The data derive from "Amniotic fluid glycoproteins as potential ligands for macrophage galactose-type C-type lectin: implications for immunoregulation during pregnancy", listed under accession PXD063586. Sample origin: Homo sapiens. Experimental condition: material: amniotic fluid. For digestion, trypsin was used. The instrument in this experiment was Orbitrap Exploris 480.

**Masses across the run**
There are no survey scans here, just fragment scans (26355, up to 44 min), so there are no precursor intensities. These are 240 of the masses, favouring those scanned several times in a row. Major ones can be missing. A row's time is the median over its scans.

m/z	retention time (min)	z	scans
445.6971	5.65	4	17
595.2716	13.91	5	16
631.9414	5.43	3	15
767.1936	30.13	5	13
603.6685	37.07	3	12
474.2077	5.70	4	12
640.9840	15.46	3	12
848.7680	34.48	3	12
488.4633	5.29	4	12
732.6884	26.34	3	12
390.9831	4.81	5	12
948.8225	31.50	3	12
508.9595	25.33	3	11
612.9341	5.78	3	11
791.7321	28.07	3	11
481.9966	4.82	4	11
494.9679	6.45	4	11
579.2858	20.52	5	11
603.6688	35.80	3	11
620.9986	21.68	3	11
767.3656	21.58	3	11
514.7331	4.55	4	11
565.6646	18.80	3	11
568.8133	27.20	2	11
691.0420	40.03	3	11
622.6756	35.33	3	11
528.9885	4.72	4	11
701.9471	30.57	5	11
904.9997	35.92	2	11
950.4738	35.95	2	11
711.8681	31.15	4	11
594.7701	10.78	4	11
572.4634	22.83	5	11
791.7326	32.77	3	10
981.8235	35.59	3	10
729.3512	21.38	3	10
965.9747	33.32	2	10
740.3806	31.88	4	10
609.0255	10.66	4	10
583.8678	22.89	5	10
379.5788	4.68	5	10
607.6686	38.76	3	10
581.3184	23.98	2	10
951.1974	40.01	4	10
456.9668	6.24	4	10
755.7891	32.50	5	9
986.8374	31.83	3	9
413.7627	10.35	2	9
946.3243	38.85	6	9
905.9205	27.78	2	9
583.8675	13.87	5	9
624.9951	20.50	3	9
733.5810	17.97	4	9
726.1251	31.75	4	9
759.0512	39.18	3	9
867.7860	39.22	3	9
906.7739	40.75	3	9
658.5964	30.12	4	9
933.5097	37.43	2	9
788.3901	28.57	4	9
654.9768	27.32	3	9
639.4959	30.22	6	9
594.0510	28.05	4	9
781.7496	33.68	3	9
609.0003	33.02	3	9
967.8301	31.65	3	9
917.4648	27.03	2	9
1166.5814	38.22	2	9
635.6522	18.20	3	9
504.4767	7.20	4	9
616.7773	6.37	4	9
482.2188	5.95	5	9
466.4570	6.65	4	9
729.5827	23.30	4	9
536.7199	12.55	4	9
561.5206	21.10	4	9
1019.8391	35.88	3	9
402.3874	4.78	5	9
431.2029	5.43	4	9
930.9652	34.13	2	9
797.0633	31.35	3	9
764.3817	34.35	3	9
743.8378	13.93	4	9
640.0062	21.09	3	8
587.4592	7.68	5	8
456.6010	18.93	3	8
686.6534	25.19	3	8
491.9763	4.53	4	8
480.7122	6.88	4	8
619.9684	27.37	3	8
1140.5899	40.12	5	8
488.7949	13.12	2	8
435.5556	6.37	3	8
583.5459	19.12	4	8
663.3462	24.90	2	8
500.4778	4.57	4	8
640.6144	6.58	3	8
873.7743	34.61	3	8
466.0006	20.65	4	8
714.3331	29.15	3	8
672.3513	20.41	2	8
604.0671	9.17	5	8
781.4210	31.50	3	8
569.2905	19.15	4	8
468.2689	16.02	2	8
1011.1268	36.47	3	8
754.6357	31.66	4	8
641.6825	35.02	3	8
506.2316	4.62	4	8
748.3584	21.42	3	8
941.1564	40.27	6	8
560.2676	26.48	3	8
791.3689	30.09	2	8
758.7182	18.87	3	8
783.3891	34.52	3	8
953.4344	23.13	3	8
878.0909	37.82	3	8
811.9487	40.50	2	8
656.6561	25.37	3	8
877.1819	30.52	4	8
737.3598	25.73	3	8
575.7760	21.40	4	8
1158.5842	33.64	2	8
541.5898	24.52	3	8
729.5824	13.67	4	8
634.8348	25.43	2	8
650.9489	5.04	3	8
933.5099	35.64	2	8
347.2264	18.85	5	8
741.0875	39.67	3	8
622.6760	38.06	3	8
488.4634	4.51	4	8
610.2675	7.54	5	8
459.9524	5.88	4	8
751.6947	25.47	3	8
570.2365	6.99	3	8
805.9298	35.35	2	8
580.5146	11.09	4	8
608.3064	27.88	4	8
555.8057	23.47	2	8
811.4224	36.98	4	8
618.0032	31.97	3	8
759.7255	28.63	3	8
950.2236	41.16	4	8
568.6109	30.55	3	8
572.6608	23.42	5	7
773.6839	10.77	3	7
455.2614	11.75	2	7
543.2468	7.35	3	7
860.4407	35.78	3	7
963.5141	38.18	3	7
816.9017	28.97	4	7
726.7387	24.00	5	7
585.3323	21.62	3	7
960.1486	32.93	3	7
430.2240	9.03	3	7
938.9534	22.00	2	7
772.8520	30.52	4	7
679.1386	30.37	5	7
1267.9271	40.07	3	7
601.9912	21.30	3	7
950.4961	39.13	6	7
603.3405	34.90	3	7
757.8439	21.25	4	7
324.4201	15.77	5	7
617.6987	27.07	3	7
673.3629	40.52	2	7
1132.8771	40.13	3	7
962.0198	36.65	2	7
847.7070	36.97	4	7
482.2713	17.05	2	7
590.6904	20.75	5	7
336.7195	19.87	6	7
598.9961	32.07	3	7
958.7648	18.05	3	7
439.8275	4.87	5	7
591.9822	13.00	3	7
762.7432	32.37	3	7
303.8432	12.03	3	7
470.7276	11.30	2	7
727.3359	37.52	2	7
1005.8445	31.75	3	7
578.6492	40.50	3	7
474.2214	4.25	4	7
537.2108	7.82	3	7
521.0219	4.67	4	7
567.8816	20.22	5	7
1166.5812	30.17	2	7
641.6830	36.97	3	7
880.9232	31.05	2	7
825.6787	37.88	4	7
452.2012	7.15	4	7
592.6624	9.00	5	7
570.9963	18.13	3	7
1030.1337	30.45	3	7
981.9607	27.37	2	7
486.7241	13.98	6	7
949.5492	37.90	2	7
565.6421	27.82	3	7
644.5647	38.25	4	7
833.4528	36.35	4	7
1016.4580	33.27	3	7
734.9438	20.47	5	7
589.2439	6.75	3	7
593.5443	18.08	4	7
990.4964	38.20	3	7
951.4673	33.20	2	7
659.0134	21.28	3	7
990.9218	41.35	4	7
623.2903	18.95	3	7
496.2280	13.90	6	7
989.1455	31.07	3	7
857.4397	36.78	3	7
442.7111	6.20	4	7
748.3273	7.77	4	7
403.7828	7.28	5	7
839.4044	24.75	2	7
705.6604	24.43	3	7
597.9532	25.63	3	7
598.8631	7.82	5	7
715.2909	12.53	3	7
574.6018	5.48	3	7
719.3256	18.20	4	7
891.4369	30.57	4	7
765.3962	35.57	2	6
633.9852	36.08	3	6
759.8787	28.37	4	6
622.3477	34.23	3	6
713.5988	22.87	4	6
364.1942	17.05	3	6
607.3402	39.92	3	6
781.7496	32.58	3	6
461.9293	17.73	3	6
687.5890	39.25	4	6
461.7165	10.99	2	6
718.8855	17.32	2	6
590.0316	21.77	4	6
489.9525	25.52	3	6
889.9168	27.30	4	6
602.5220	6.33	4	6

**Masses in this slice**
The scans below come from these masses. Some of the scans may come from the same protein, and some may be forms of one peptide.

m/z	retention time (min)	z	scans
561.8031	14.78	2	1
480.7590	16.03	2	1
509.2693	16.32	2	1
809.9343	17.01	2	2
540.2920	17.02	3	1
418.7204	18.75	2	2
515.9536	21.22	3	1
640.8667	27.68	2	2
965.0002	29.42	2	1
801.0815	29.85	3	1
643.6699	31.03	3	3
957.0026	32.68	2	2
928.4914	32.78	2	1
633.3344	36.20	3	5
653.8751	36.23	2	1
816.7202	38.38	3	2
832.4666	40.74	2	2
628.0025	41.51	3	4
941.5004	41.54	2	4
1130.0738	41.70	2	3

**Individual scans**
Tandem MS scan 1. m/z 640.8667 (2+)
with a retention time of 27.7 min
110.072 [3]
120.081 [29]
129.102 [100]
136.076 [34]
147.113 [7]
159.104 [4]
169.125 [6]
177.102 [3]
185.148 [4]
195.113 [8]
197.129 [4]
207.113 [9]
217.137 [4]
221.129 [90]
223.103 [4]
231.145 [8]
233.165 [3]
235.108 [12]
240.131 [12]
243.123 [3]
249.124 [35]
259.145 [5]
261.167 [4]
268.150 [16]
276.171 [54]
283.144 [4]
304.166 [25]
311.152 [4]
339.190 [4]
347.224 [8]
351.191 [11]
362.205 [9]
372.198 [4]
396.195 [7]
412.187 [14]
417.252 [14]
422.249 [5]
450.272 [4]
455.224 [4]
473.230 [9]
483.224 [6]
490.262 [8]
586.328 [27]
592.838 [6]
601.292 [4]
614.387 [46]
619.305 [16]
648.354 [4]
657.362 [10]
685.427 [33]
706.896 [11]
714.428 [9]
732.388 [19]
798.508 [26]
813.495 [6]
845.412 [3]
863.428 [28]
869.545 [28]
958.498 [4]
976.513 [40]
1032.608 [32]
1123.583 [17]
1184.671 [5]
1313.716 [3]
Call: TFYALAPVATVK
Reliability: almost certain
From: Gastric triacylglycerol lipase (LIPF, P07098)
Peak assignments:
m/z 147.113: y(1)
m/z 614.387: y(6)
m/z 685.427: y(7)
m/z 798.508: y(8)
m/z 869.545: y(9)
m/z 1032.608: y(10)
m/z 249.124: b(2)
m/z 412.187: b(3)
m/z 483.224: b(4)
m/z 129.102: y(1)-H2O
m/z 221.129: a(2)
m/z 120.081: immonium F
m/z 136.076: immonium Y

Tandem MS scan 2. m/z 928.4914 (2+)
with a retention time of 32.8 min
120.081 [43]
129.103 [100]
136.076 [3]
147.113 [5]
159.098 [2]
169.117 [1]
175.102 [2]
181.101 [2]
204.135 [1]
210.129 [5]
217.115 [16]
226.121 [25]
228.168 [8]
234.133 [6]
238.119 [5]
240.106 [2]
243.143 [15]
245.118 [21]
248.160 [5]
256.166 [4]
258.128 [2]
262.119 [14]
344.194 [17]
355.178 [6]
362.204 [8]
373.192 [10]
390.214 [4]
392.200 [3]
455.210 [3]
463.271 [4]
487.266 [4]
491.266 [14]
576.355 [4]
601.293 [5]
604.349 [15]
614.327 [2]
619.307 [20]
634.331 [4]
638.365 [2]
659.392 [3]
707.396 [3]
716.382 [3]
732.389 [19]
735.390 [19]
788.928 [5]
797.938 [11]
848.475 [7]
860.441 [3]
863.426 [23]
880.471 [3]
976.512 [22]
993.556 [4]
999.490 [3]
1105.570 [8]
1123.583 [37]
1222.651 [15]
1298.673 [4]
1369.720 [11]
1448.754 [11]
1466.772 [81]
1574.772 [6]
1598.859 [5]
Call: FNKPFVFLMIEQNTK
Reliability: almost certain
From: Alpha-1-antitrypsin (SERPINA1, P01009)
Peak assignments:
m/z 147.113: y(1)
m/z 248.160: y(2)
m/z 362.204: y(3)
m/z 619.307: y(5)
m/z 732.389: y(6)
m/z 863.426: y(7)
m/z 976.512: y(8)
m/z 1123.583: y(9)
m/z 1222.651: y(10)
m/z 1369.720: y(11)
m/z 1466.772: y(12)
m/z 797.938: y(13)^2
m/z 262.119: b(2)
m/z 390.214: b(3)
m/z 487.266: b(4)
m/z 634.331: b(5)
m/z 880.471: b(7)
m/z 993.556: b(8)
m/z 129.103: y(1)-H2O
m/z 344.194: y(3)-H2O
m/z 601.293: y(5)-H2O
m/z 1105.570: y(9)-H2O
m/z 1448.754: y(12)-H2O
m/z 788.928: y(13)-H2O^2
m/z 716.382: b(6)-NH3
m/z 243.143: NK internal
m/z 392.200: FLM internal
m/z 491.266: PFVF internal
m/z 604.349: PFVFL internal
m/z 735.390: PFVFLM internal
m/z 120.081: immonium F

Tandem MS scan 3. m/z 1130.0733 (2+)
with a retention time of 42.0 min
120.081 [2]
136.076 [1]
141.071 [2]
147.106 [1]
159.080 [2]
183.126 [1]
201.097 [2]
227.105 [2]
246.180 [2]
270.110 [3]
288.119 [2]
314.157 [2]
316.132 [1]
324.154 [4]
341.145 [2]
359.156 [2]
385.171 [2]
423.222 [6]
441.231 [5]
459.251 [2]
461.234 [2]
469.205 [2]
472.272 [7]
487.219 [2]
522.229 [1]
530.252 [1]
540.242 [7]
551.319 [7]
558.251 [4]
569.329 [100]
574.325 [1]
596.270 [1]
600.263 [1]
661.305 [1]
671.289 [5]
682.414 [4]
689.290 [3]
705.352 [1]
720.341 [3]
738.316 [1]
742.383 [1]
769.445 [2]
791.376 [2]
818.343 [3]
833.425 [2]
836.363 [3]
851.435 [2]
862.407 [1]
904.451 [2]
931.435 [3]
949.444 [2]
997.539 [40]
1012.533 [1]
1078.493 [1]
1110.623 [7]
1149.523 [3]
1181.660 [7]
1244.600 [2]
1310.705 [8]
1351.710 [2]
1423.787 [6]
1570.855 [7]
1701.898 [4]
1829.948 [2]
Call: GTEAAGAMFLEAIPMSIPPEVK
Reliability: almost certain
From: Alpha-1-antitrypsin (SERPINA1, P01009)
Peak assignments:
m/z 246.180: y(2)
m/z 472.272: y(4)
m/z 569.329: y(5)
m/z 682.414: y(6)
m/z 769.445: y(7)
m/z 997.539: y(9)
m/z 1110.623: y(10)
m/z 1181.660: y(11)
m/z 1310.705: y(12)
m/z 1423.787: y(13)
m/z 1570.855: y(14)
m/z 1701.898: y(15)
m/z 1829.948: y(17)
m/z 288.119: b(3)
m/z 359.156: b(4)
m/z 487.219: b(6)
m/z 558.251: b(7)
m/z 689.290: b(8)
m/z 836.363: b(9)
m/z 949.444: b(10)
m/z 1078.493: b(11)
m/z 1149.523: b(12)
m/z 551.319: y(5)-H2O
m/z 270.110: b(3)-H2O
m/z 341.145: b(4)-H2O
m/z 469.205: b(6)-H2O
m/z 540.242: b(7)-H2O
m/z 818.343: b(9)-H2O
m/z 931.435: b(10)-H2O
m/z 1244.600: b(13)-H2O
m/z 316.132: PMS internal
m/z 324.154: PPE internal
m/z 423.222: PPEV internal
m/z 120.081: immonium F

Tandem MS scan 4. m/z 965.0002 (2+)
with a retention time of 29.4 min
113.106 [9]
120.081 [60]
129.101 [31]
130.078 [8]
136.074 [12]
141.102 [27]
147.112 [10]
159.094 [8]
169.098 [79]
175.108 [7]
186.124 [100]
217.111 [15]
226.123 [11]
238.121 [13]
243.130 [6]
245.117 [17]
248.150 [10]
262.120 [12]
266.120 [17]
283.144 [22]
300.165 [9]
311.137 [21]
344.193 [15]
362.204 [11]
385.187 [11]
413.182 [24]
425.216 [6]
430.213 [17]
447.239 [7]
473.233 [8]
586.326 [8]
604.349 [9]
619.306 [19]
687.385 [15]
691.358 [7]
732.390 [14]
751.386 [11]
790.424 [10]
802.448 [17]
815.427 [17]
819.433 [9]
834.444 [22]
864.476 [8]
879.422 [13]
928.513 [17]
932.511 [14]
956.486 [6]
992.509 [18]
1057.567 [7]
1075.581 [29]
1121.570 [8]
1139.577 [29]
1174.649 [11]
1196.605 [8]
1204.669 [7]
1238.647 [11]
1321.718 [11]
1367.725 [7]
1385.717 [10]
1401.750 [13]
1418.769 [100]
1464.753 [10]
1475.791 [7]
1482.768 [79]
Relative to scan 2, this peptide measures about 73.02 Da heavier. Recurring here: scan 2's b(2), y(1), y(3), y(5) and y(6). Moved by the same mass, divided by the ion's charge: that scan's y(13)^2 to 834.444.
Call: FNK(+57.02)PFVFLM(+15.99)IEQNTK
Reliability: highly likely
From: Alpha-1-antitrypsin (SERPINA1, P01009)
Peak assignments:
m/z 147.112: y(1)
m/z 362.204: y(3)
m/z 619.306: y(5)
m/z 732.390: y(6)
m/z 879.422: y(7)
m/z 992.509: y(8)
m/z 1139.577: y(9)
m/z 1238.647: y(10)
m/z 1385.717: y(11)
m/z 1482.768: y(12)
m/z 834.444: y(13)^2
m/z 262.120: b(2)
m/z 447.239: b(3)
m/z 691.358: b(5)
m/z 790.424: b(6)
m/z 129.101: y(1)-H2O
m/z 344.193: y(3)-H2O
m/z 473.233: y(4)-NH3
m/z 815.427: y(7)-CH4SO
m/z 928.513: y(8)-CH4SO
m/z 1075.581: y(9)-CH4SO
m/z 1121.570: y(9)-H2O
m/z 1174.649: y(10)-CH4SO
m/z 1321.718: y(11)-CH4SO
m/z 1418.769: y(12)-CH4SO
m/z 1464.753: y(12)-H2O
m/z 802.448: y(13)-CH4SO^2
m/z 430.213: b(3)-NH3
m/z 956.486: p-NH3^2
m/z 604.349: PFVFL internal
m/z 751.386: PFVFLM(+15.99) internal
m/z 120.081: immonium F

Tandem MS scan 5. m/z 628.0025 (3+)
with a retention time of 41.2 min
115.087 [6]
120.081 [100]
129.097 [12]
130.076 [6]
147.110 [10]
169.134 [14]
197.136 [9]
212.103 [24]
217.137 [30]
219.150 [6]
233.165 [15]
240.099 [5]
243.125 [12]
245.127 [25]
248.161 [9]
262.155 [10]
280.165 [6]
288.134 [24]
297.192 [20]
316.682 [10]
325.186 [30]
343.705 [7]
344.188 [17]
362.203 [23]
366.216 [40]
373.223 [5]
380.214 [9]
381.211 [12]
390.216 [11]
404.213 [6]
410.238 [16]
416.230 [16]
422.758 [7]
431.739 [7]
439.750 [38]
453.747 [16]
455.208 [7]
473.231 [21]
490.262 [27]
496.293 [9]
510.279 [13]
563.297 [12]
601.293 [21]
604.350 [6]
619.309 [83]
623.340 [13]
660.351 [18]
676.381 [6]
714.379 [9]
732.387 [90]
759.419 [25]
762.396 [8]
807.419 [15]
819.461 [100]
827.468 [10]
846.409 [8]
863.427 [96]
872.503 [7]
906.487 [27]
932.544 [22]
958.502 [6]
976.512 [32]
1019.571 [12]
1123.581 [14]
Against scan 2, this peptide measures about 26.02 Da heavier. The peaks in common include that scan's y(2), y(3), y(5), y(6), y(7), y(8) and y(9). Moved by the same mass: that scan's b(2) to 288.134, b(3) to 416.230, b(5) to 660.351, b(7) to 906.487, b(8) to 1019.571.
Call: (+26.02)-FNKPFVFLMIEQNTK
Reliability: more likely than not
From: Alpha-1-antitrypsin (SERPINA1, P01009), if the peptide is right
Peak assignments:
m/z 248.161: y(2)
m/z 362.203: y(3)
m/z 490.262: y(4)
m/z 619.309: y(5)
m/z 732.387: y(6)
m/z 863.427: y(7)
m/z 976.512: y(8)
m/z 1123.581: y(9)
m/z 288.134: b(2)
m/z 416.230: b(3)
m/z 660.351: b(5)
m/z 759.419: b(6)
m/z 380.214: b(6)^2
m/z 906.487: b(7)
m/z 453.747: b(7)^2
m/z 1019.571: b(8)
m/z 473.231: y(4)-NH3
m/z 601.293: y(5)-H2O
m/z 714.379: y(6)-H2O
m/z 846.409: y(7)-NH3
m/z 958.502: y(8)-H2O
m/z 623.340: b(10)-H2O^2
m/z 245.127: PF internal
m/z 373.223: KPF internal
m/z 604.350: PFVFL internal
m/z 120.081: immonium F

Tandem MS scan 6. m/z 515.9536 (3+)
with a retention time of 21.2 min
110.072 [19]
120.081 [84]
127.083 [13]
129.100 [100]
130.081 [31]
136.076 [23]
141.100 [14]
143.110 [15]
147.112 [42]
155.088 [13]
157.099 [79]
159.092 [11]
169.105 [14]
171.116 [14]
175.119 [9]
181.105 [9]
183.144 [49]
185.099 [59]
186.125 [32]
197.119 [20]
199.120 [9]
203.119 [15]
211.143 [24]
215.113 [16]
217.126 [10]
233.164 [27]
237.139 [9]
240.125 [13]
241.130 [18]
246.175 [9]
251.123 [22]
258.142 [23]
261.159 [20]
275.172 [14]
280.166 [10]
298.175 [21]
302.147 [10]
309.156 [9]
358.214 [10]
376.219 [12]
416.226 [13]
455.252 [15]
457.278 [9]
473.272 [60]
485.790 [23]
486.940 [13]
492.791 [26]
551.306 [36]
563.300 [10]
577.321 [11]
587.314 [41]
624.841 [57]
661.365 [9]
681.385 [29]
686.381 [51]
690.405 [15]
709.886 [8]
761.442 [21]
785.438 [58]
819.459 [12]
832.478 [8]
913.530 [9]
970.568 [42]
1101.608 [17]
Call: SPLFMGKVVNPTQK
Reliability: almost certain
From: Alpha-1-antitrypsin (SERPINA1, P01009)
Peak assignments:
m/z 147.112: y(1)
m/z 275.172: y(2)
m/z 376.219: y(3)
m/z 473.272: y(4)
m/z 237.139: y(4)^2
m/z 587.314: y(5)
m/z 686.381: y(6)
m/z 457.278: y(8)^2
m/z 970.568: y(9)
m/z 485.790: y(9)^2
m/z 1101.608: y(10)
m/z 551.306: y(10)^2
m/z 624.841: y(11)^2
m/z 681.385: y(12)^2
m/z 486.940: y(13)^3
m/z 298.175: b(3)
m/z 258.142: y(2)-NH3
m/z 280.166: b(3)-H2O
m/z 157.099: a(2)
m/z 186.125: GK internal
m/z 211.143: PL internal
m/z 233.164: LF-CO internal
m/z 261.159: LF internal
m/z 358.214: PLF internal
m/z 120.081: immonium F

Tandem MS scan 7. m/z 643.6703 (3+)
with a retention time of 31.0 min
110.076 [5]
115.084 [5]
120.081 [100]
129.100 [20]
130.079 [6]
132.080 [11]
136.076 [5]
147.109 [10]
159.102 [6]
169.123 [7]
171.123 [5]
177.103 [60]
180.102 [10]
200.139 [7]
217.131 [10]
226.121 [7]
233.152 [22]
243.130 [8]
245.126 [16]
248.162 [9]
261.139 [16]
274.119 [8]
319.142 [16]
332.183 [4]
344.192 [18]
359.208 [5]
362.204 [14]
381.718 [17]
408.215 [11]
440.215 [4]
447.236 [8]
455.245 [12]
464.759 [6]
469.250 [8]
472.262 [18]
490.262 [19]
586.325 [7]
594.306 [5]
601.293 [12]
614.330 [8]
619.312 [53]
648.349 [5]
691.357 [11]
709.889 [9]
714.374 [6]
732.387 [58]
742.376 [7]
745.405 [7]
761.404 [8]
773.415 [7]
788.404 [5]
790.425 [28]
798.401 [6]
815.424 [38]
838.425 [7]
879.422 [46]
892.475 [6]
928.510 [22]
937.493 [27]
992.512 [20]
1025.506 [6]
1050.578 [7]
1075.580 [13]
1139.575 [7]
Same neutral mass as scan 4, in a different charge state, but 2 min later. A modification may sit on another residue here, which would move the fragments between the two sites. Recurring here: scan 4's b(3), b(5), b(6), y(3), y(6), y(7), y(8) and y(9).
Call: (+57.02)-FNKPFVFLM(+15.99)IEQNTK
Reliability: about even
Lower-ranked matches: FNK(+57.02)PFVFLM(+15.99)IEQNTK, less likely
The fragments leave the site open.
From: Alpha-1-antitrypsin (SERPINA1, P01009), if the peptide is right
Peak assignments (best match):
m/z 248.162: y(2)
m/z 362.204: y(3)
m/z 490.262: y(4)
m/z 732.387: y(6)
m/z 879.422: y(7)
m/z 440.215: y(7)^2
m/z 992.512: y(8)
m/z 1139.575: y(9)
m/z 319.142: b(2)
m/z 447.236: b(3)
m/z 691.357: b(5)
m/z 790.425: b(6)
m/z 937.493: b(7)
m/z 469.250: b(7)^2
m/z 1050.578: b(8)
m/z 344.192: y(3)-H2O
m/z 601.293: y(5)-H2O
m/z 714.374: y(6)-H2O
m/z 815.424: y(7)-CH4SO
m/z 408.215: y(7)-CH4SO^2
m/z 928.510: y(8)-CH4SO
m/z 1075.580: y(9)-CH4SO
m/z 177.103: a(1)
m/z 120.081: immonium F

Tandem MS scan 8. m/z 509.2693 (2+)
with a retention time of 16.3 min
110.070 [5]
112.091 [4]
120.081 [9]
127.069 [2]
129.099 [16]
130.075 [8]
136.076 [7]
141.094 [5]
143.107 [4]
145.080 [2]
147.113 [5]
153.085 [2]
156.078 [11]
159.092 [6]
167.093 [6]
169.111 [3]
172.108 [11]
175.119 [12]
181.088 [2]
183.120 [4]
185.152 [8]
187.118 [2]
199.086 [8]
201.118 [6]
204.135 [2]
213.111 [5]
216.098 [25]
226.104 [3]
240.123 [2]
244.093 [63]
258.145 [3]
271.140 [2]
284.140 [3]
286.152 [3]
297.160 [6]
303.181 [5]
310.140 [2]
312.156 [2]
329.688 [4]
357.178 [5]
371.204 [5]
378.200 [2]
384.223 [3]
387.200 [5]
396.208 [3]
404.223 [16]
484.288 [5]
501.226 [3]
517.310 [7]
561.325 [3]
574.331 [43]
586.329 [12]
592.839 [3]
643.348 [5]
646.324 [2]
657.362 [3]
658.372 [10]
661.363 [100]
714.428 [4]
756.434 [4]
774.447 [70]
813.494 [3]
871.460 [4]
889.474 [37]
Call: (+57.02)-ADLSGITGAR
Reliability: highly likely
From: Alpha-1-antichymotrypsin (SERPINA3, P01011)
Peak assignments:
m/z 175.119: y(1)
m/z 303.181: y(3)
m/z 404.223: y(4)
m/z 517.310: y(5)
m/z 574.331: y(6)
m/z 661.363: y(7)
m/z 774.447: y(8)
m/z 889.474: y(9)
m/z 244.093: b(2)
m/z 357.178: b(3)
m/z 501.226: b(5)
m/z 286.152: y(3)-NH3
m/z 387.200: y(4)-NH3
m/z 643.348: y(7)-H2O
m/z 756.434: y(8)-H2O
m/z 871.460: y(9)-H2O
m/z 216.098: a(2)
m/z 258.145: LSG internal

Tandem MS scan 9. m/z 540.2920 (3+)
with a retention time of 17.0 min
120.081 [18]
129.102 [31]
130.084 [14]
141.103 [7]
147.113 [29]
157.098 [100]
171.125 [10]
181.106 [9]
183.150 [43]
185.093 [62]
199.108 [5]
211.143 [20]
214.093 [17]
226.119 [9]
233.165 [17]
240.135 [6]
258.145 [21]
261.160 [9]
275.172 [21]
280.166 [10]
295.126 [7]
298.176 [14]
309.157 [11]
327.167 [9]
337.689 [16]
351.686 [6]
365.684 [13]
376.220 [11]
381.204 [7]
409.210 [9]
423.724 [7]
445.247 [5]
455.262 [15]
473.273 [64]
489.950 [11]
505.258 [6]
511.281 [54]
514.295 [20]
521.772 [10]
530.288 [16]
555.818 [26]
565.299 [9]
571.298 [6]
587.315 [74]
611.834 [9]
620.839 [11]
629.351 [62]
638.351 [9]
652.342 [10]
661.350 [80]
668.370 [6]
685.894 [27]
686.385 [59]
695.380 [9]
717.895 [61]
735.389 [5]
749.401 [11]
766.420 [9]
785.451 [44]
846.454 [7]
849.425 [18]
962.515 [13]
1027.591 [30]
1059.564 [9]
Compared with scan 6, the neutral mass is about 73.02 Da heavier. The peaks in common include that scan's b(3), y(1), y(2), y(3), y(4), y(5) and y(6). Shifted by that mass, divided by the ion's charge: that scan's y(11)^2 to 661.350, y(12)^2 to 717.895, y(13)^3 to 511.281.
Call: SPLFM(+15.99)GK(+57.02)VVNPTQK
Reliability: more likely than not
From: Alpha-1-antitrypsin (SERPINA1, P01009), if the peptide is right
Peak assignments:
m/z 147.113: y(1)
m/z 275.172: y(2)
m/z 376.220: y(3)
m/z 473.273: y(4)
m/z 587.315: y(5)
m/z 686.385: y(6)
m/z 785.451: y(7)
m/z 1027.591: y(9)
m/z 514.295: y(9)^2
m/z 661.350: y(11)^2
m/z 717.895: y(12)^2
m/z 766.420: y(13)^2
m/z 511.281: y(13)^3
m/z 185.093: b(2)
m/z 298.176: b(3)
m/z 445.247: b(4)
m/z 129.102: y(1)-H2O
m/z 258.145: y(2)-NH3
m/z 455.262: y(4)-H2O
m/z 668.370: y(6)-H2O
m/z 629.351: y(11)-CH4SO^2
m/z 652.342: y(11)-H2O^2
m/z 685.894: y(12)-CH4SO^2
m/z 280.166: b(3)-H2O
m/z 157.098: a(2)
m/z 183.150: PL-CO internal
m/z 199.108: PT internal
m/z 211.143: PL internal
m/z 233.165: LF-CO internal
m/z 261.160: LF internal
m/z 309.157: PTQ-H2O internal
m/z 327.167: PTQ internal
m/z 120.081: immonium F

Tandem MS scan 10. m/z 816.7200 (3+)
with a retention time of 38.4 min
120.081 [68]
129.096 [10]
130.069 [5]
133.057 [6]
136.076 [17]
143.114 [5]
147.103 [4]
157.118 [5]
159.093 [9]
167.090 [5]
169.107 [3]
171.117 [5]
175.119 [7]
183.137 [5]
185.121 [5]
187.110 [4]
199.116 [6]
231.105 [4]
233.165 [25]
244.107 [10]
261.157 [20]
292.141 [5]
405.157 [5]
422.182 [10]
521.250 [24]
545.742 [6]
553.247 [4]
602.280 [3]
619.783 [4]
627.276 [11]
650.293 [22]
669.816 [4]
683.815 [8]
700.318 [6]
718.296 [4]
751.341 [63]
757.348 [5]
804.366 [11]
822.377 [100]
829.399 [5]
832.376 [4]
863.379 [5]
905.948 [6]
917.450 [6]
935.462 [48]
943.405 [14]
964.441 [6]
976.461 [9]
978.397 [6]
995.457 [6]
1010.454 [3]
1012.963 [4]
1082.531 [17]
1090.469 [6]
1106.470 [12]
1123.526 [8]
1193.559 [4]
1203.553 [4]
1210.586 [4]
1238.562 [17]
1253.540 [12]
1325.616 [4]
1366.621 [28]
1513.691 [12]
Call: IFYPH(+57.02)NFFDQFLATEVC(+57.02)SR
Reliability: more likely than not
From: Gastric triacylglycerol lipase (LIPF, P07098), if the peptide is right
Peak assignments:
m/z 175.119: y(1)
m/z 422.182: y(3)
m/z 521.250: y(4)
m/z 650.293: y(5)
m/z 751.341: y(6)
m/z 822.377: y(7)
m/z 935.462: y(8)
m/z 1082.531: y(9)
m/z 1210.586: y(10)
m/z 1325.616: y(11)
m/z 1012.963: y(16)^2
m/z 261.157: b(2)
m/z 829.399: b(6)
m/z 976.461: b(7)
m/z 1123.526: b(8)
m/z 1238.562: b(9)
m/z 619.783: b(9)^2
m/z 1366.621: b(10)
m/z 683.815: b(10)^2
m/z 1513.691: b(11)
m/z 757.348: b(11)^2
m/z 405.157: y(3)-NH3
m/z 804.366: y(7)-H2O
m/z 917.450: y(8)-H2O
m/z 1193.559: y(10)-NH3
m/z 233.165: a(2)
m/z 292.141: PH(+57.02) internal
m/z 700.318: PH(+57.02)NFF internal
m/z 120.081: immonium F
m/z 136.076: immonium Y

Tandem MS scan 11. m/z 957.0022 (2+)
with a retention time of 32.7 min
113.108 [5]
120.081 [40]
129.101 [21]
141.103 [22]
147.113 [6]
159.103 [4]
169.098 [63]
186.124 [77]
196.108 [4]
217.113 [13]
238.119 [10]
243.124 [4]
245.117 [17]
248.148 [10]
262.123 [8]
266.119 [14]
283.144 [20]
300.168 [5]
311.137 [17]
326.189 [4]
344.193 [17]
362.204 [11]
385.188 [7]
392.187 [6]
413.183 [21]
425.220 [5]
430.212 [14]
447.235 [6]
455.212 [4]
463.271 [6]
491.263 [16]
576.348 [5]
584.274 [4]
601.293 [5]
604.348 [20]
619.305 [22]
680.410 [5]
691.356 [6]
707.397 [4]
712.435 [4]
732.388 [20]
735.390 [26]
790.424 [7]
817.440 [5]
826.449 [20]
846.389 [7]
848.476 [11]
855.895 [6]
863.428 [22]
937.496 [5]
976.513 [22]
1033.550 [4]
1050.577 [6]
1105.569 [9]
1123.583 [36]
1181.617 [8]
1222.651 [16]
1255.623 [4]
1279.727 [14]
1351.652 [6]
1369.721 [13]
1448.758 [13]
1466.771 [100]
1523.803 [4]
Compared with scan 2, this peptide measures about 57.02 Da heavier. Recurring here: scan 2's y(5), y(6), y(7), y(8), y(9), y(10), y(11) and y(12). Moved by the same mass, divided by the ion's charge: that scan's b(3) to 447.235, b(5) to 691.356, b(7) to 937.496, b(8) to 1050.577, y(13)^2 to 826.449.
Call: FNK(+57.02)PFVFLMIEQNTK
Reliability: highly likely
From: Alpha-1-antitrypsin (SERPINA1, P01009)
Peak assignments:
m/z 147.113: y(1)
m/z 362.204: y(3)
m/z 619.305: y(5)
m/z 732.388: y(6)
m/z 863.428: y(7)
m/z 976.513: y(8)
m/z 1123.583: y(9)
m/z 1222.651: y(10)
m/z 1369.721: y(11)
m/z 1466.771: y(12)
m/z 826.449: y(13)^2
m/z 447.235: b(3)
m/z 691.356: b(5)
m/z 790.424: b(6)
m/z 937.496: b(7)
m/z 1050.577: b(8)
m/z 1181.617: b(9)
m/z 129.101: y(1)-H2O
m/z 344.193: y(3)-H2O
m/z 601.293: y(5)-H2O
m/z 1105.569: y(9)-H2O
m/z 1448.758: y(12)-H2O
m/z 817.440: y(13)-H2O^2
m/z 430.212: b(3)-NH3
m/z 1033.550: b(8)-NH3
m/z 300.168: NK(+57.02) internal
m/z 491.263: PFVF internal
m/z 604.348: PFVFL internal
m/z 735.390: PFVFLM internal
m/z 120.081: immonium F

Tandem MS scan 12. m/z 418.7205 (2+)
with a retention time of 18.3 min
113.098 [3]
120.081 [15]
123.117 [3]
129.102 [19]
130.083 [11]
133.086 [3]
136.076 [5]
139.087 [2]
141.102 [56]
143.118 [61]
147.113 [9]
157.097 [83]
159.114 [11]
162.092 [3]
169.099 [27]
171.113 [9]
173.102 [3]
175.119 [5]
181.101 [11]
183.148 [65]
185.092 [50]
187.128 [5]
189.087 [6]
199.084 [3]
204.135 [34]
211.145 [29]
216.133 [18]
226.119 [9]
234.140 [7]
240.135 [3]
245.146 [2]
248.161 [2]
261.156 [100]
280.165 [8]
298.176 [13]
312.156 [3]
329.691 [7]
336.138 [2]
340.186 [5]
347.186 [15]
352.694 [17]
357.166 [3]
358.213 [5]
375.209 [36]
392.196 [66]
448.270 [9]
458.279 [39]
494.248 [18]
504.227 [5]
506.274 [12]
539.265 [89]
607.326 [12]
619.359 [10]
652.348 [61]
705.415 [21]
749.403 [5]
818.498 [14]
Relative to scan 6, the neutral mass is about 709.41 Da lighter. Shared peaks include that scan's b(3) and y(1). Shifted by that mass: that scan's y(10) to 392.196 (y(3) here).
Call: SPLFM(+57.02)GK
Reliability: about even
Lower-ranked matches: SPLFMGK(+57.02), less likely
The fragments leave the site open.
From: Alpha-1-antitrypsin (SERPINA1, P01009), if the peptide is right
Peak assignments (best match):
m/z 147.113: y(1)
m/z 204.135: y(2)
m/z 392.196: y(3)
m/z 539.265: y(4)
m/z 652.348: y(5)
m/z 749.403: y(6)
m/z 185.092: b(2)
m/z 298.176: b(3)
m/z 129.102: y(1)-H2O
m/z 280.165: b(3)-H2O
m/z 157.097: a(2)
m/z 183.148: PL-CO internal
m/z 211.145: PL internal
m/z 336.138: FM(+57.02) internal
m/z 358.213: PLF internal
m/z 120.081: immonium F

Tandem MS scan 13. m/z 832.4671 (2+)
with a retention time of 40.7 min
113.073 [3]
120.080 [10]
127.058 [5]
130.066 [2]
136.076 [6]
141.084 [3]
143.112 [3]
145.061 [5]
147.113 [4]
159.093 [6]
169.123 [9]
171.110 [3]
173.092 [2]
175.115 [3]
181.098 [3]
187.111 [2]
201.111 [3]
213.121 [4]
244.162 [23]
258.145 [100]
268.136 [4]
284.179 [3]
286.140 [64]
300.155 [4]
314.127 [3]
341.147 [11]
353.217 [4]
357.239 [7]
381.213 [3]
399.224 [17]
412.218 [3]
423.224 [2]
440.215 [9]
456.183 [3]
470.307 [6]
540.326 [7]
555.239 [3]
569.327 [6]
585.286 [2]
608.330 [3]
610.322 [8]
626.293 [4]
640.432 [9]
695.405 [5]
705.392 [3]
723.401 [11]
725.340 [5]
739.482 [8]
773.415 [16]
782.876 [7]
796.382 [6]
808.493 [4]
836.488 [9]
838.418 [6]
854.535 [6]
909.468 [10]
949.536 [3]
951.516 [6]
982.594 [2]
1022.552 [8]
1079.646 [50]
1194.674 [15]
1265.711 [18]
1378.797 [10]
Call: (+57.02)-DLLADPQDVGLLLPK
Reliability: about even
Lower-ranked matches: D(+57.02)LLADPQDVGLLLPK, less likely
The fragments leave the site open.
From: Gastric triacylglycerol lipase (LIPF, P07098), if the peptide is right
Peak assignments (best match):
m/z 147.113: y(1)
m/z 244.162: y(2)
m/z 854.535: y(8)
m/z 982.594: y(9)
m/z 1079.646: y(10)
m/z 540.326: y(10)^2
m/z 1194.674: y(11)
m/z 1265.711: y(12)
m/z 1378.797: y(13)
m/z 286.140: b(2)
m/z 399.224: b(3)
m/z 585.286: b(5)
m/z 381.213: b(3)-H2O
m/z 145.061: a(1)
m/z 258.145: a(2)
m/z 300.155: LAD internal
m/z 341.147: DPQ internal
m/z 440.215: PQDV internal
m/z 610.322: PQDVGL internal

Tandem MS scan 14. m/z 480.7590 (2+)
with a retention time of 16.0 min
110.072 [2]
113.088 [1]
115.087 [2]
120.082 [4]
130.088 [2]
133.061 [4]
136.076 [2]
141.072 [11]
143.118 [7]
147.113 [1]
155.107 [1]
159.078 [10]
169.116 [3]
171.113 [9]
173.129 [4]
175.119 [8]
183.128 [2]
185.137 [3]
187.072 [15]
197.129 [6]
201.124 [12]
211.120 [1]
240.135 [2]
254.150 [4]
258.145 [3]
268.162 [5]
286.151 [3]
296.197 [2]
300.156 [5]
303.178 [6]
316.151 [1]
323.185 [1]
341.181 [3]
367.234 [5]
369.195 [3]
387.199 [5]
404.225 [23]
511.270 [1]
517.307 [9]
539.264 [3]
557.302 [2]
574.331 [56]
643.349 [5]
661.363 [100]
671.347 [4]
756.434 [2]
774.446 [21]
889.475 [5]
Against scan 8, the neutral mass is about 57.02 Da lighter. The peaks in common include that scan's y(1), y(3), y(4), y(5), y(6), y(7), y(8) and y(9). Shifted by that mass: that scan's b(2) to 187.072, b(3) to 300.156.
Call: ADLSGITGAR
Reliability: almost certain
From: Alpha-1-antichymotrypsin (SERPINA3, P01011)
Peak assignments:
m/z 175.119: y(1)
m/z 303.178: y(3)
m/z 404.225: y(4)
m/z 517.307: y(5)
m/z 574.331: y(6)
m/z 661.363: y(7)
m/z 774.446: y(8)
m/z 889.475: y(9)
m/z 187.072: b(2)
m/z 300.156: b(3)
m/z 286.151: y(3)-NH3
m/z 387.199: y(4)-NH3
m/z 643.349: y(7)-H2O
m/z 756.434: y(8)-H2O
m/z 159.078: a(2)
m/z 143.118: GI-CO internal
m/z 171.113: GI internal
m/z 173.129: LS-CO internal
m/z 201.124: LS internal
m/z 240.135: LSG-H2O internal
m/z 258.145: LSG internal
m/z 316.151: DLS internal

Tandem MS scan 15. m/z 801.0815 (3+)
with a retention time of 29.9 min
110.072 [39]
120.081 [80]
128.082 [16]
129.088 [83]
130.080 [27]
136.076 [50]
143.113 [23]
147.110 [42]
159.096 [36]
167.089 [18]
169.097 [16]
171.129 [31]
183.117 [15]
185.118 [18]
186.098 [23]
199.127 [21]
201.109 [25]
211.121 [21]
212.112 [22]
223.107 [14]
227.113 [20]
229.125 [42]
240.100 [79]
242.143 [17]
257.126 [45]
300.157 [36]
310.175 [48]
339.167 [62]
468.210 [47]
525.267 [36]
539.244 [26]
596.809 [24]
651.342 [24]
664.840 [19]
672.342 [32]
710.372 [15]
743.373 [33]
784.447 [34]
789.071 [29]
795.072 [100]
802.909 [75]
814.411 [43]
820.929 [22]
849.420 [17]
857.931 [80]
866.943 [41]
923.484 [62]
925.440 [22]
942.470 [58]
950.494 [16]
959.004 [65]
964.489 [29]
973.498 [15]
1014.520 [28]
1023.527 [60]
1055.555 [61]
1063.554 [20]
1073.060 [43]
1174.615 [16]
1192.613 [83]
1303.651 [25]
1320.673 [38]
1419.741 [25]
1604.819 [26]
Call: QQVEALQGQVQHLQAAFSQYK
Reliability: almost certain
From: Pulmonary surfactant-associated protein D (SFTPD, P35247)
Peak assignments:
m/z 147.110: y(1)
m/z 310.175: y(2)
m/z 525.267: y(4)
m/z 672.342: y(5)
m/z 743.373: y(6)
m/z 814.411: y(7)
m/z 942.470: y(8)
m/z 1055.555: y(9)
m/z 1192.613: y(10)
m/z 596.809: y(10)^2
m/z 1320.673: y(11)
m/z 1419.741: y(12)
m/z 710.372: y(12)^2
m/z 1604.819: y(14)
m/z 802.909: y(14)^2
m/z 866.943: y(15)^2
m/z 923.484: y(16)^2
m/z 959.004: y(17)^2
m/z 1023.527: y(18)^2
m/z 1073.060: y(19)^2
m/z 257.126: b(2)
m/z 925.440: y(8)-NH3
m/z 1303.651: y(11)-NH3
m/z 857.931: y(15)-H2O^2
m/z 950.494: y(17)-NH3^2
m/z 1014.520: y(18)-H2O^2
m/z 240.100: b(2)-NH3
m/z 339.167: b(3)-NH3
m/z 468.210: b(4)-NH3
m/z 539.244: b(5)-NH3
m/z 651.342: b(6)-H2O
m/z 964.489: b(9)-H2O
m/z 1063.554: b(10)-H2O
m/z 664.840: b(12)-H2O^2
m/z 820.929: b(15)-H2O^2
m/z 973.498: b(18)-H2O^2
m/z 795.072: p-H2O^3
m/z 300.157: VEA internal
m/z 110.072: immonium H
m/z 120.081: immonium F
m/z 136.076: immonium Y

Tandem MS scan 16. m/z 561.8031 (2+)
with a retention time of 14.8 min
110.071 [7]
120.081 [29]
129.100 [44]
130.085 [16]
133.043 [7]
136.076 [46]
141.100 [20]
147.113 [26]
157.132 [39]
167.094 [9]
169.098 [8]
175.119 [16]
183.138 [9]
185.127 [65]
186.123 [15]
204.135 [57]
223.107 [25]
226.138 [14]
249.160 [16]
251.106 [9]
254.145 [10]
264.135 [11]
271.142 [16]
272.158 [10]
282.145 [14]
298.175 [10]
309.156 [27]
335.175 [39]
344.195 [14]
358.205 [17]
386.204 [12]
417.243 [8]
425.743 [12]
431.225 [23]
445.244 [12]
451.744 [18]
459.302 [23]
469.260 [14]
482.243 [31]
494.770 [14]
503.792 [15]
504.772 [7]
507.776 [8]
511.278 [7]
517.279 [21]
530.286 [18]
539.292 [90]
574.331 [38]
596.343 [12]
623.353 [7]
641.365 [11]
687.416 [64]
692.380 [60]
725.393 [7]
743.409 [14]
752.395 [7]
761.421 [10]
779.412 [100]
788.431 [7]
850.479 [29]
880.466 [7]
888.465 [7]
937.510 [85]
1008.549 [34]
Call: NTKSPLFMGK
Reliability: almost certain
From: Alpha-1-antitrypsin (SERPINA1, P01009)
Peak assignments:
m/z 147.113: y(1)
m/z 204.135: y(2)
m/z 335.175: y(3)
m/z 482.243: y(4)
m/z 692.380: y(6)
m/z 779.412: y(7)
m/z 1008.549: y(9)
m/z 344.195: b(3)
m/z 431.225: b(4)
m/z 641.365: b(6)
m/z 788.431: b(7)
m/z 130.085: y(1)-NH3
m/z 186.123: y(2)-H2O
m/z 623.353: b(6)-H2O
m/z 386.204: b(7)-NH3^2
m/z 298.175: SPL internal
m/z 445.244: SPLF internal
m/z 120.081: immonium F

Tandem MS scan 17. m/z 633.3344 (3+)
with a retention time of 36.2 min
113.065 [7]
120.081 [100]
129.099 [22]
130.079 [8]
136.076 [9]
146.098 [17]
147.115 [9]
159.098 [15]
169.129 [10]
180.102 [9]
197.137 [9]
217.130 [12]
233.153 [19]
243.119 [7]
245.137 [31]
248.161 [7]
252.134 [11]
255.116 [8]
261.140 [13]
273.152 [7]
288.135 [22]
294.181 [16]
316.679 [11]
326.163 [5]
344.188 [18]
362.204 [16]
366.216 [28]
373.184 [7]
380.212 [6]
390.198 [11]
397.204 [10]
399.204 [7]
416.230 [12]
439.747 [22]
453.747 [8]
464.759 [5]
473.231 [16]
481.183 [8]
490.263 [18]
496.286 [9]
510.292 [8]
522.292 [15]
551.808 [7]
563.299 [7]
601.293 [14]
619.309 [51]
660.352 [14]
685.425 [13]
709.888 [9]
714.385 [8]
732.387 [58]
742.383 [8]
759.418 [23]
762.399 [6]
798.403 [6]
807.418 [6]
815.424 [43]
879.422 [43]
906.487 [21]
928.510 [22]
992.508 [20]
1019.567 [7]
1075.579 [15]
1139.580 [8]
Against scan 4, the neutral mass is about 31.00 Da lighter. Recurring here: scan 4's y(1), y(3), y(5), y(6), y(7), y(8) and y(9). Shifted by that mass: that scan's b(3) to 416.230, b(5) to 660.352, b(6) to 759.418.
Call: (+26.02)-FNKPFVFLM(+15.99)IEQNTK
Reliability: more likely than not
From: Alpha-1-antitrypsin (SERPINA1, P01009), if the peptide is right
Peak assignments:
m/z 147.115: y(1)
m/z 248.161: y(2)
m/z 362.204: y(3)
m/z 490.263: y(4)
m/z 619.309: y(5)
m/z 732.387: y(6)
m/z 879.422: y(7)
m/z 992.508: y(8)
m/z 1139.580: y(9)
m/z 288.135: b(2)
m/z 416.230: b(3)
m/z 660.352: b(5)
m/z 759.418: b(6)
m/z 380.212: b(6)^2
m/z 906.487: b(7)
m/z 453.747: b(7)^2
m/z 1019.567: b(8)
m/z 510.292: b(8)^2
m/z 344.188: y(3)-H2O
m/z 473.231: y(4)-NH3
m/z 601.293: y(5)-H2O
m/z 714.385: y(6)-H2O
m/z 815.424: y(7)-CH4SO
m/z 928.510: y(8)-CH4SO
m/z 1075.579: y(9)-CH4SO
m/z 399.204: b(3)-NH3
m/z 742.383: b(6)-NH3
m/z 146.098: a(1)
m/z 120.081: immonium F

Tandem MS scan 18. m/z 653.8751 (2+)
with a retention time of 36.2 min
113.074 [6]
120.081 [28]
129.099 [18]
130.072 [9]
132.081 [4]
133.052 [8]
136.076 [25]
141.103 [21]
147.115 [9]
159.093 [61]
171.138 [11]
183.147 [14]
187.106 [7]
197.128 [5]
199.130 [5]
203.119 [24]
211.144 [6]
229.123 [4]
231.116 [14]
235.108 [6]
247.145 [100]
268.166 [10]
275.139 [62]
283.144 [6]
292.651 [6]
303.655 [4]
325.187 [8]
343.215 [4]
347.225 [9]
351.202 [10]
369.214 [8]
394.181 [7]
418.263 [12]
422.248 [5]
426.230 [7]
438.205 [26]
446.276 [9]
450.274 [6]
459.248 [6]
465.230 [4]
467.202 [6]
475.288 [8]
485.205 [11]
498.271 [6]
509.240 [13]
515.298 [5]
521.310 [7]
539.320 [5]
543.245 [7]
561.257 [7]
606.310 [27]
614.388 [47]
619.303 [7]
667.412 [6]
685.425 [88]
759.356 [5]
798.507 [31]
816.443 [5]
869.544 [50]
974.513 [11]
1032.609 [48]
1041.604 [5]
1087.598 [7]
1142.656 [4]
Relative to scan 1, this peptide measures about 26.02 Da heavier. Shared peaks include scan 1's y(1), y(6), y(7), y(8), y(9) and y(10). Moved by the same mass: scan 1's b(2) to 275.139, b(3) to 438.205, b(4) to 509.240.
Call: (+26.02)-TFYALAPVATVK
Reliability: more likely than not
From: Gastric triacylglycerol lipase (LIPF, P07098), if the peptide is right
Peak assignments:
m/z 147.115: y(1)
m/z 347.225: y(3)
m/z 418.263: y(4)
m/z 614.388: y(6)
m/z 685.425: y(7)
m/z 343.215: y(7)^2
m/z 798.507: y(8)
m/z 869.544: y(9)
m/z 1032.609: y(10)
m/z 275.139: b(2)
m/z 438.205: b(3)
m/z 509.240: b(4)
m/z 667.412: y(7)-H2O
m/z 247.145: a(2)
m/z 197.128: PV internal
m/z 235.108: YA internal
m/z 268.166: APV internal
m/z 369.214: PVAT internal
m/z 120.081: immonium F
m/z 136.076: immonium Y

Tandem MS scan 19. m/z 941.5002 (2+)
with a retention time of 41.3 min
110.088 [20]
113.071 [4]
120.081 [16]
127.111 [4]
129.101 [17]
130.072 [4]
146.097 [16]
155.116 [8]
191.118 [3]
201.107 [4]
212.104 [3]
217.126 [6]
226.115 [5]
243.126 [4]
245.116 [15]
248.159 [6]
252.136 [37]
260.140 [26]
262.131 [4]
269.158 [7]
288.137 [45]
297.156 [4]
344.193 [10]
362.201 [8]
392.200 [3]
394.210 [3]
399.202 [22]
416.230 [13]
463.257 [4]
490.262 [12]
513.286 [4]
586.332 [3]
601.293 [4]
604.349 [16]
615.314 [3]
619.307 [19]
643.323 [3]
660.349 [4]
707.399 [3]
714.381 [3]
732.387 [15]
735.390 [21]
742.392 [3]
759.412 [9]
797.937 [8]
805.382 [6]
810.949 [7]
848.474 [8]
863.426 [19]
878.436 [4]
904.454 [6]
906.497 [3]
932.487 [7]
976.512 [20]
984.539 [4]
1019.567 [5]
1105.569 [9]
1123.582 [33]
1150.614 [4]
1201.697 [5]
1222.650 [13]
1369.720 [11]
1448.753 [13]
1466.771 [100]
Compared with scan 2, this peptide measures about 26.02 Da heavier. The peaks in common include scan 2's y(6), y(7), y(8), y(9), y(10), y(11), y(12) and y(13)^2. Shifted by that mass: that scan's b(2) to 288.137, b(3) to 416.230, b(4) to 513.286, b(5) to 660.349, b(7) to 906.497.
Call: (+26.02)-FNKPFVFLMIEQNTK
Reliability: highly likely
From: Alpha-1-antitrypsin (SERPINA1, P01009)
Peak assignments:
m/z 248.159: y(2)
m/z 362.201: y(3)
m/z 490.262: y(4)
m/z 619.307: y(5)
m/z 732.387: y(6)
m/z 863.426: y(7)
m/z 976.512: y(8)
m/z 1123.582: y(9)
m/z 1222.650: y(10)
m/z 1369.720: y(11)
m/z 1466.771: y(12)
m/z 797.937: y(13)^2
m/z 288.137: b(2)
m/z 416.230: b(3)
m/z 513.286: b(4)
m/z 660.349: b(5)
m/z 759.412: b(6)
m/z 906.497: b(7)
m/z 1019.567: b(8)
m/z 1150.614: b(9)
m/z 129.101: y(1)-H2O
m/z 344.193: y(3)-H2O
m/z 601.293: y(5)-H2O
m/z 714.381: y(6)-H2O
m/z 1105.569: y(9)-H2O
m/z 1448.753: y(12)-H2O
m/z 399.202: b(3)-NH3
m/z 643.323: b(5)-NH3
m/z 742.392: b(6)-NH3
m/z 146.097: a(1)
m/z 260.140: a(2)
m/z 932.487: p-H2O^2
m/z 392.200: FLM internal
m/z 394.210: FVF internal
m/z 604.349: PFVFL internal
m/z 735.390: PFVFLM internal
m/z 120.081: immonium F

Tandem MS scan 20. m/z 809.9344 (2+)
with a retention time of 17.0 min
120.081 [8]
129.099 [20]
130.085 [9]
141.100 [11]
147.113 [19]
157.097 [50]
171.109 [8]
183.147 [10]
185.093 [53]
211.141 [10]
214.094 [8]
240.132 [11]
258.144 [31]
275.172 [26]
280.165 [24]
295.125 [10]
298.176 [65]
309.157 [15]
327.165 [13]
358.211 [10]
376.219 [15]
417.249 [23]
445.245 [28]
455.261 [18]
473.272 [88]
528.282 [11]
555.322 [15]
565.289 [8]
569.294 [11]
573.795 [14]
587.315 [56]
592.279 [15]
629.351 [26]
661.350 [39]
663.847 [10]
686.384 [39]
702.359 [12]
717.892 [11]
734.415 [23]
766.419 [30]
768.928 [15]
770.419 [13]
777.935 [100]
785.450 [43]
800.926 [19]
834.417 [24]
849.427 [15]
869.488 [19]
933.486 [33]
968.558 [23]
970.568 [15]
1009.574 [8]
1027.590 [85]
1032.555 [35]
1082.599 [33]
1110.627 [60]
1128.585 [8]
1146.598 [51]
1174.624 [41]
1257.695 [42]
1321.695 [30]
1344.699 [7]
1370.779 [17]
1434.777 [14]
Relative to scan 6, this peptide measures about 73.02 Da heavier. Shared peaks include that scan's b(3), y(1), y(2), y(3), y(4), y(5) and y(6). Shifted by that mass, divided by the ion's charge: that scan's y(10) to 1174.624, y(11)^2 to 661.350, y(12)^2 to 717.892.
Call: SPLFM(+15.99)GK(+57.02)VVNPTQK
Reliability: highly likely
From: Alpha-1-antitrypsin (SERPINA1, P01009)
Peak assignments:
m/z 147.113: y(1)
m/z 275.172: y(2)
m/z 376.219: y(3)
m/z 473.272: y(4)
m/z 587.315: y(5)
m/z 686.384: y(6)
m/z 785.450: y(7)
m/z 970.568: y(8)
m/z 1027.590: y(9)
m/z 1174.624: y(10)
m/z 1321.695: y(11)
m/z 661.350: y(11)^2
m/z 1434.777: y(12)
m/z 717.892: y(12)^2
m/z 766.419: y(13)^2
m/z 185.093: b(2)
m/z 298.176: b(3)
m/z 445.245: b(4)
m/z 592.279: b(5)
m/z 834.417: b(7)
m/z 933.486: b(8)
m/z 1032.555: b(9)
m/z 1146.598: b(10)
m/z 1344.699: b(12)
m/z 130.085: y(1)-NH3
m/z 258.144: y(2)-NH3
m/z 358.211: y(3)-H2O
m/z 455.261: y(4)-H2O
m/z 1009.574: y(9)-H2O
m/z 1110.627: y(10)-CH4SO
m/z 1257.695: y(11)-CH4SO
m/z 629.351: y(11)-CH4SO^2
m/z 1370.779: y(12)-CH4SO
m/z 734.415: y(13)-CH4SO^2
m/z 280.165: b(3)-H2O
m/z 528.282: b(5)-CH4SO
m/z 770.419: b(7)-CH4SO
m/z 869.488: b(8)-CH4SO
m/z 968.558: b(9)-CH4SO
m/z 1082.599: b(10)-CH4SO
m/z 1128.585: b(10)-H2O
m/z 565.289: b(10)-NH3^2
m/z 663.847: b(12)-H2O^2
m/z 157.097: a(2)
m/z 417.249: a(4)
m/z 777.935: p-CH4SO^2
m/z 800.926: p-H2O^2
m/z 309.157: PTQ-H2O internal
m/z 327.165: PTQ internal
m/z 120.081: immonium F

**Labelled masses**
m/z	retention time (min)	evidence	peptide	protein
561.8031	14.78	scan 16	NTKSPLFMGK	SERPINA1
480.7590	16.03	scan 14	ADLSGITGAR	SERPINA3
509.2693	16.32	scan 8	(+57.02)-ADLSGITGAR	SERPINA3
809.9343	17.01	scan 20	SPLFM(+15.99)GK(+57.02)VVNPTQK	SERPINA1
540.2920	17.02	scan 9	SPLFM(+15.99)GK(+57.02)VVNPTQK (uncertain)	SERPINA1, if the peptide is right
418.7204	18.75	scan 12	SPLFM(+57.02)GK (uncertain)	SERPINA1, if the peptide is right
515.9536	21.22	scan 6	SPLFMGKVVNPTQK	SERPINA1
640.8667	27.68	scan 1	TFYALAPVATVK	LIPF
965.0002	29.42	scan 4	FNK(+57.02)PFVFLM(+15.99)IEQNTK	SERPINA1
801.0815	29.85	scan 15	QQVEALQGQVQHLQAAFSQYK	SFTPD
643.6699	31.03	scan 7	(+57.02)-FNKPFVFLM(+15.99)IEQNTK (uncertain)	SERPINA1, if the peptide is right
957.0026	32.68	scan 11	FNK(+57.02)PFVFLMIEQNTK	SERPINA1
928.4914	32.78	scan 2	FNKPFVFLMIEQNTK	SERPINA1
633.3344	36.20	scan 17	(+26.02)-FNKPFVFLM(+15.99)IEQNTK (uncertain)	SERPINA1, if the peptide is right
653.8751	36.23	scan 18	(+26.02)-TFYALAPVATVK (uncertain)	LIPF, if the peptide is right
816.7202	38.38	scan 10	IFYPH(+57.02)NFFDQFLATEVC(+57.02)SR (uncertain)	LIPF, if the peptide is right
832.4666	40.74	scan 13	(+57.02)-DLLADPQDVGLLLPK (only a guess)	LIPF, if the peptide is right
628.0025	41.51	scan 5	(+26.02)-FNKPFVFLMIEQNTK (uncertain)	SERPINA1, if the peptide is right
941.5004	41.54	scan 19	(+26.02)-FNKPFVFLMIEQNTK	SERPINA1
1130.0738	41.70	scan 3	GTEAAGAMFLEAIPMSIPPEVK	SERPINA1

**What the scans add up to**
- Scans 2, 3, 4, 6, 11, 16, 19 and 20: 4 peptides of Alpha-1-antitrypsin (SERPINA1, P01009). These scans cover residues 368-418 of its 418 residues. Scans 5, 7, 9, 12 and 17 may belong here too.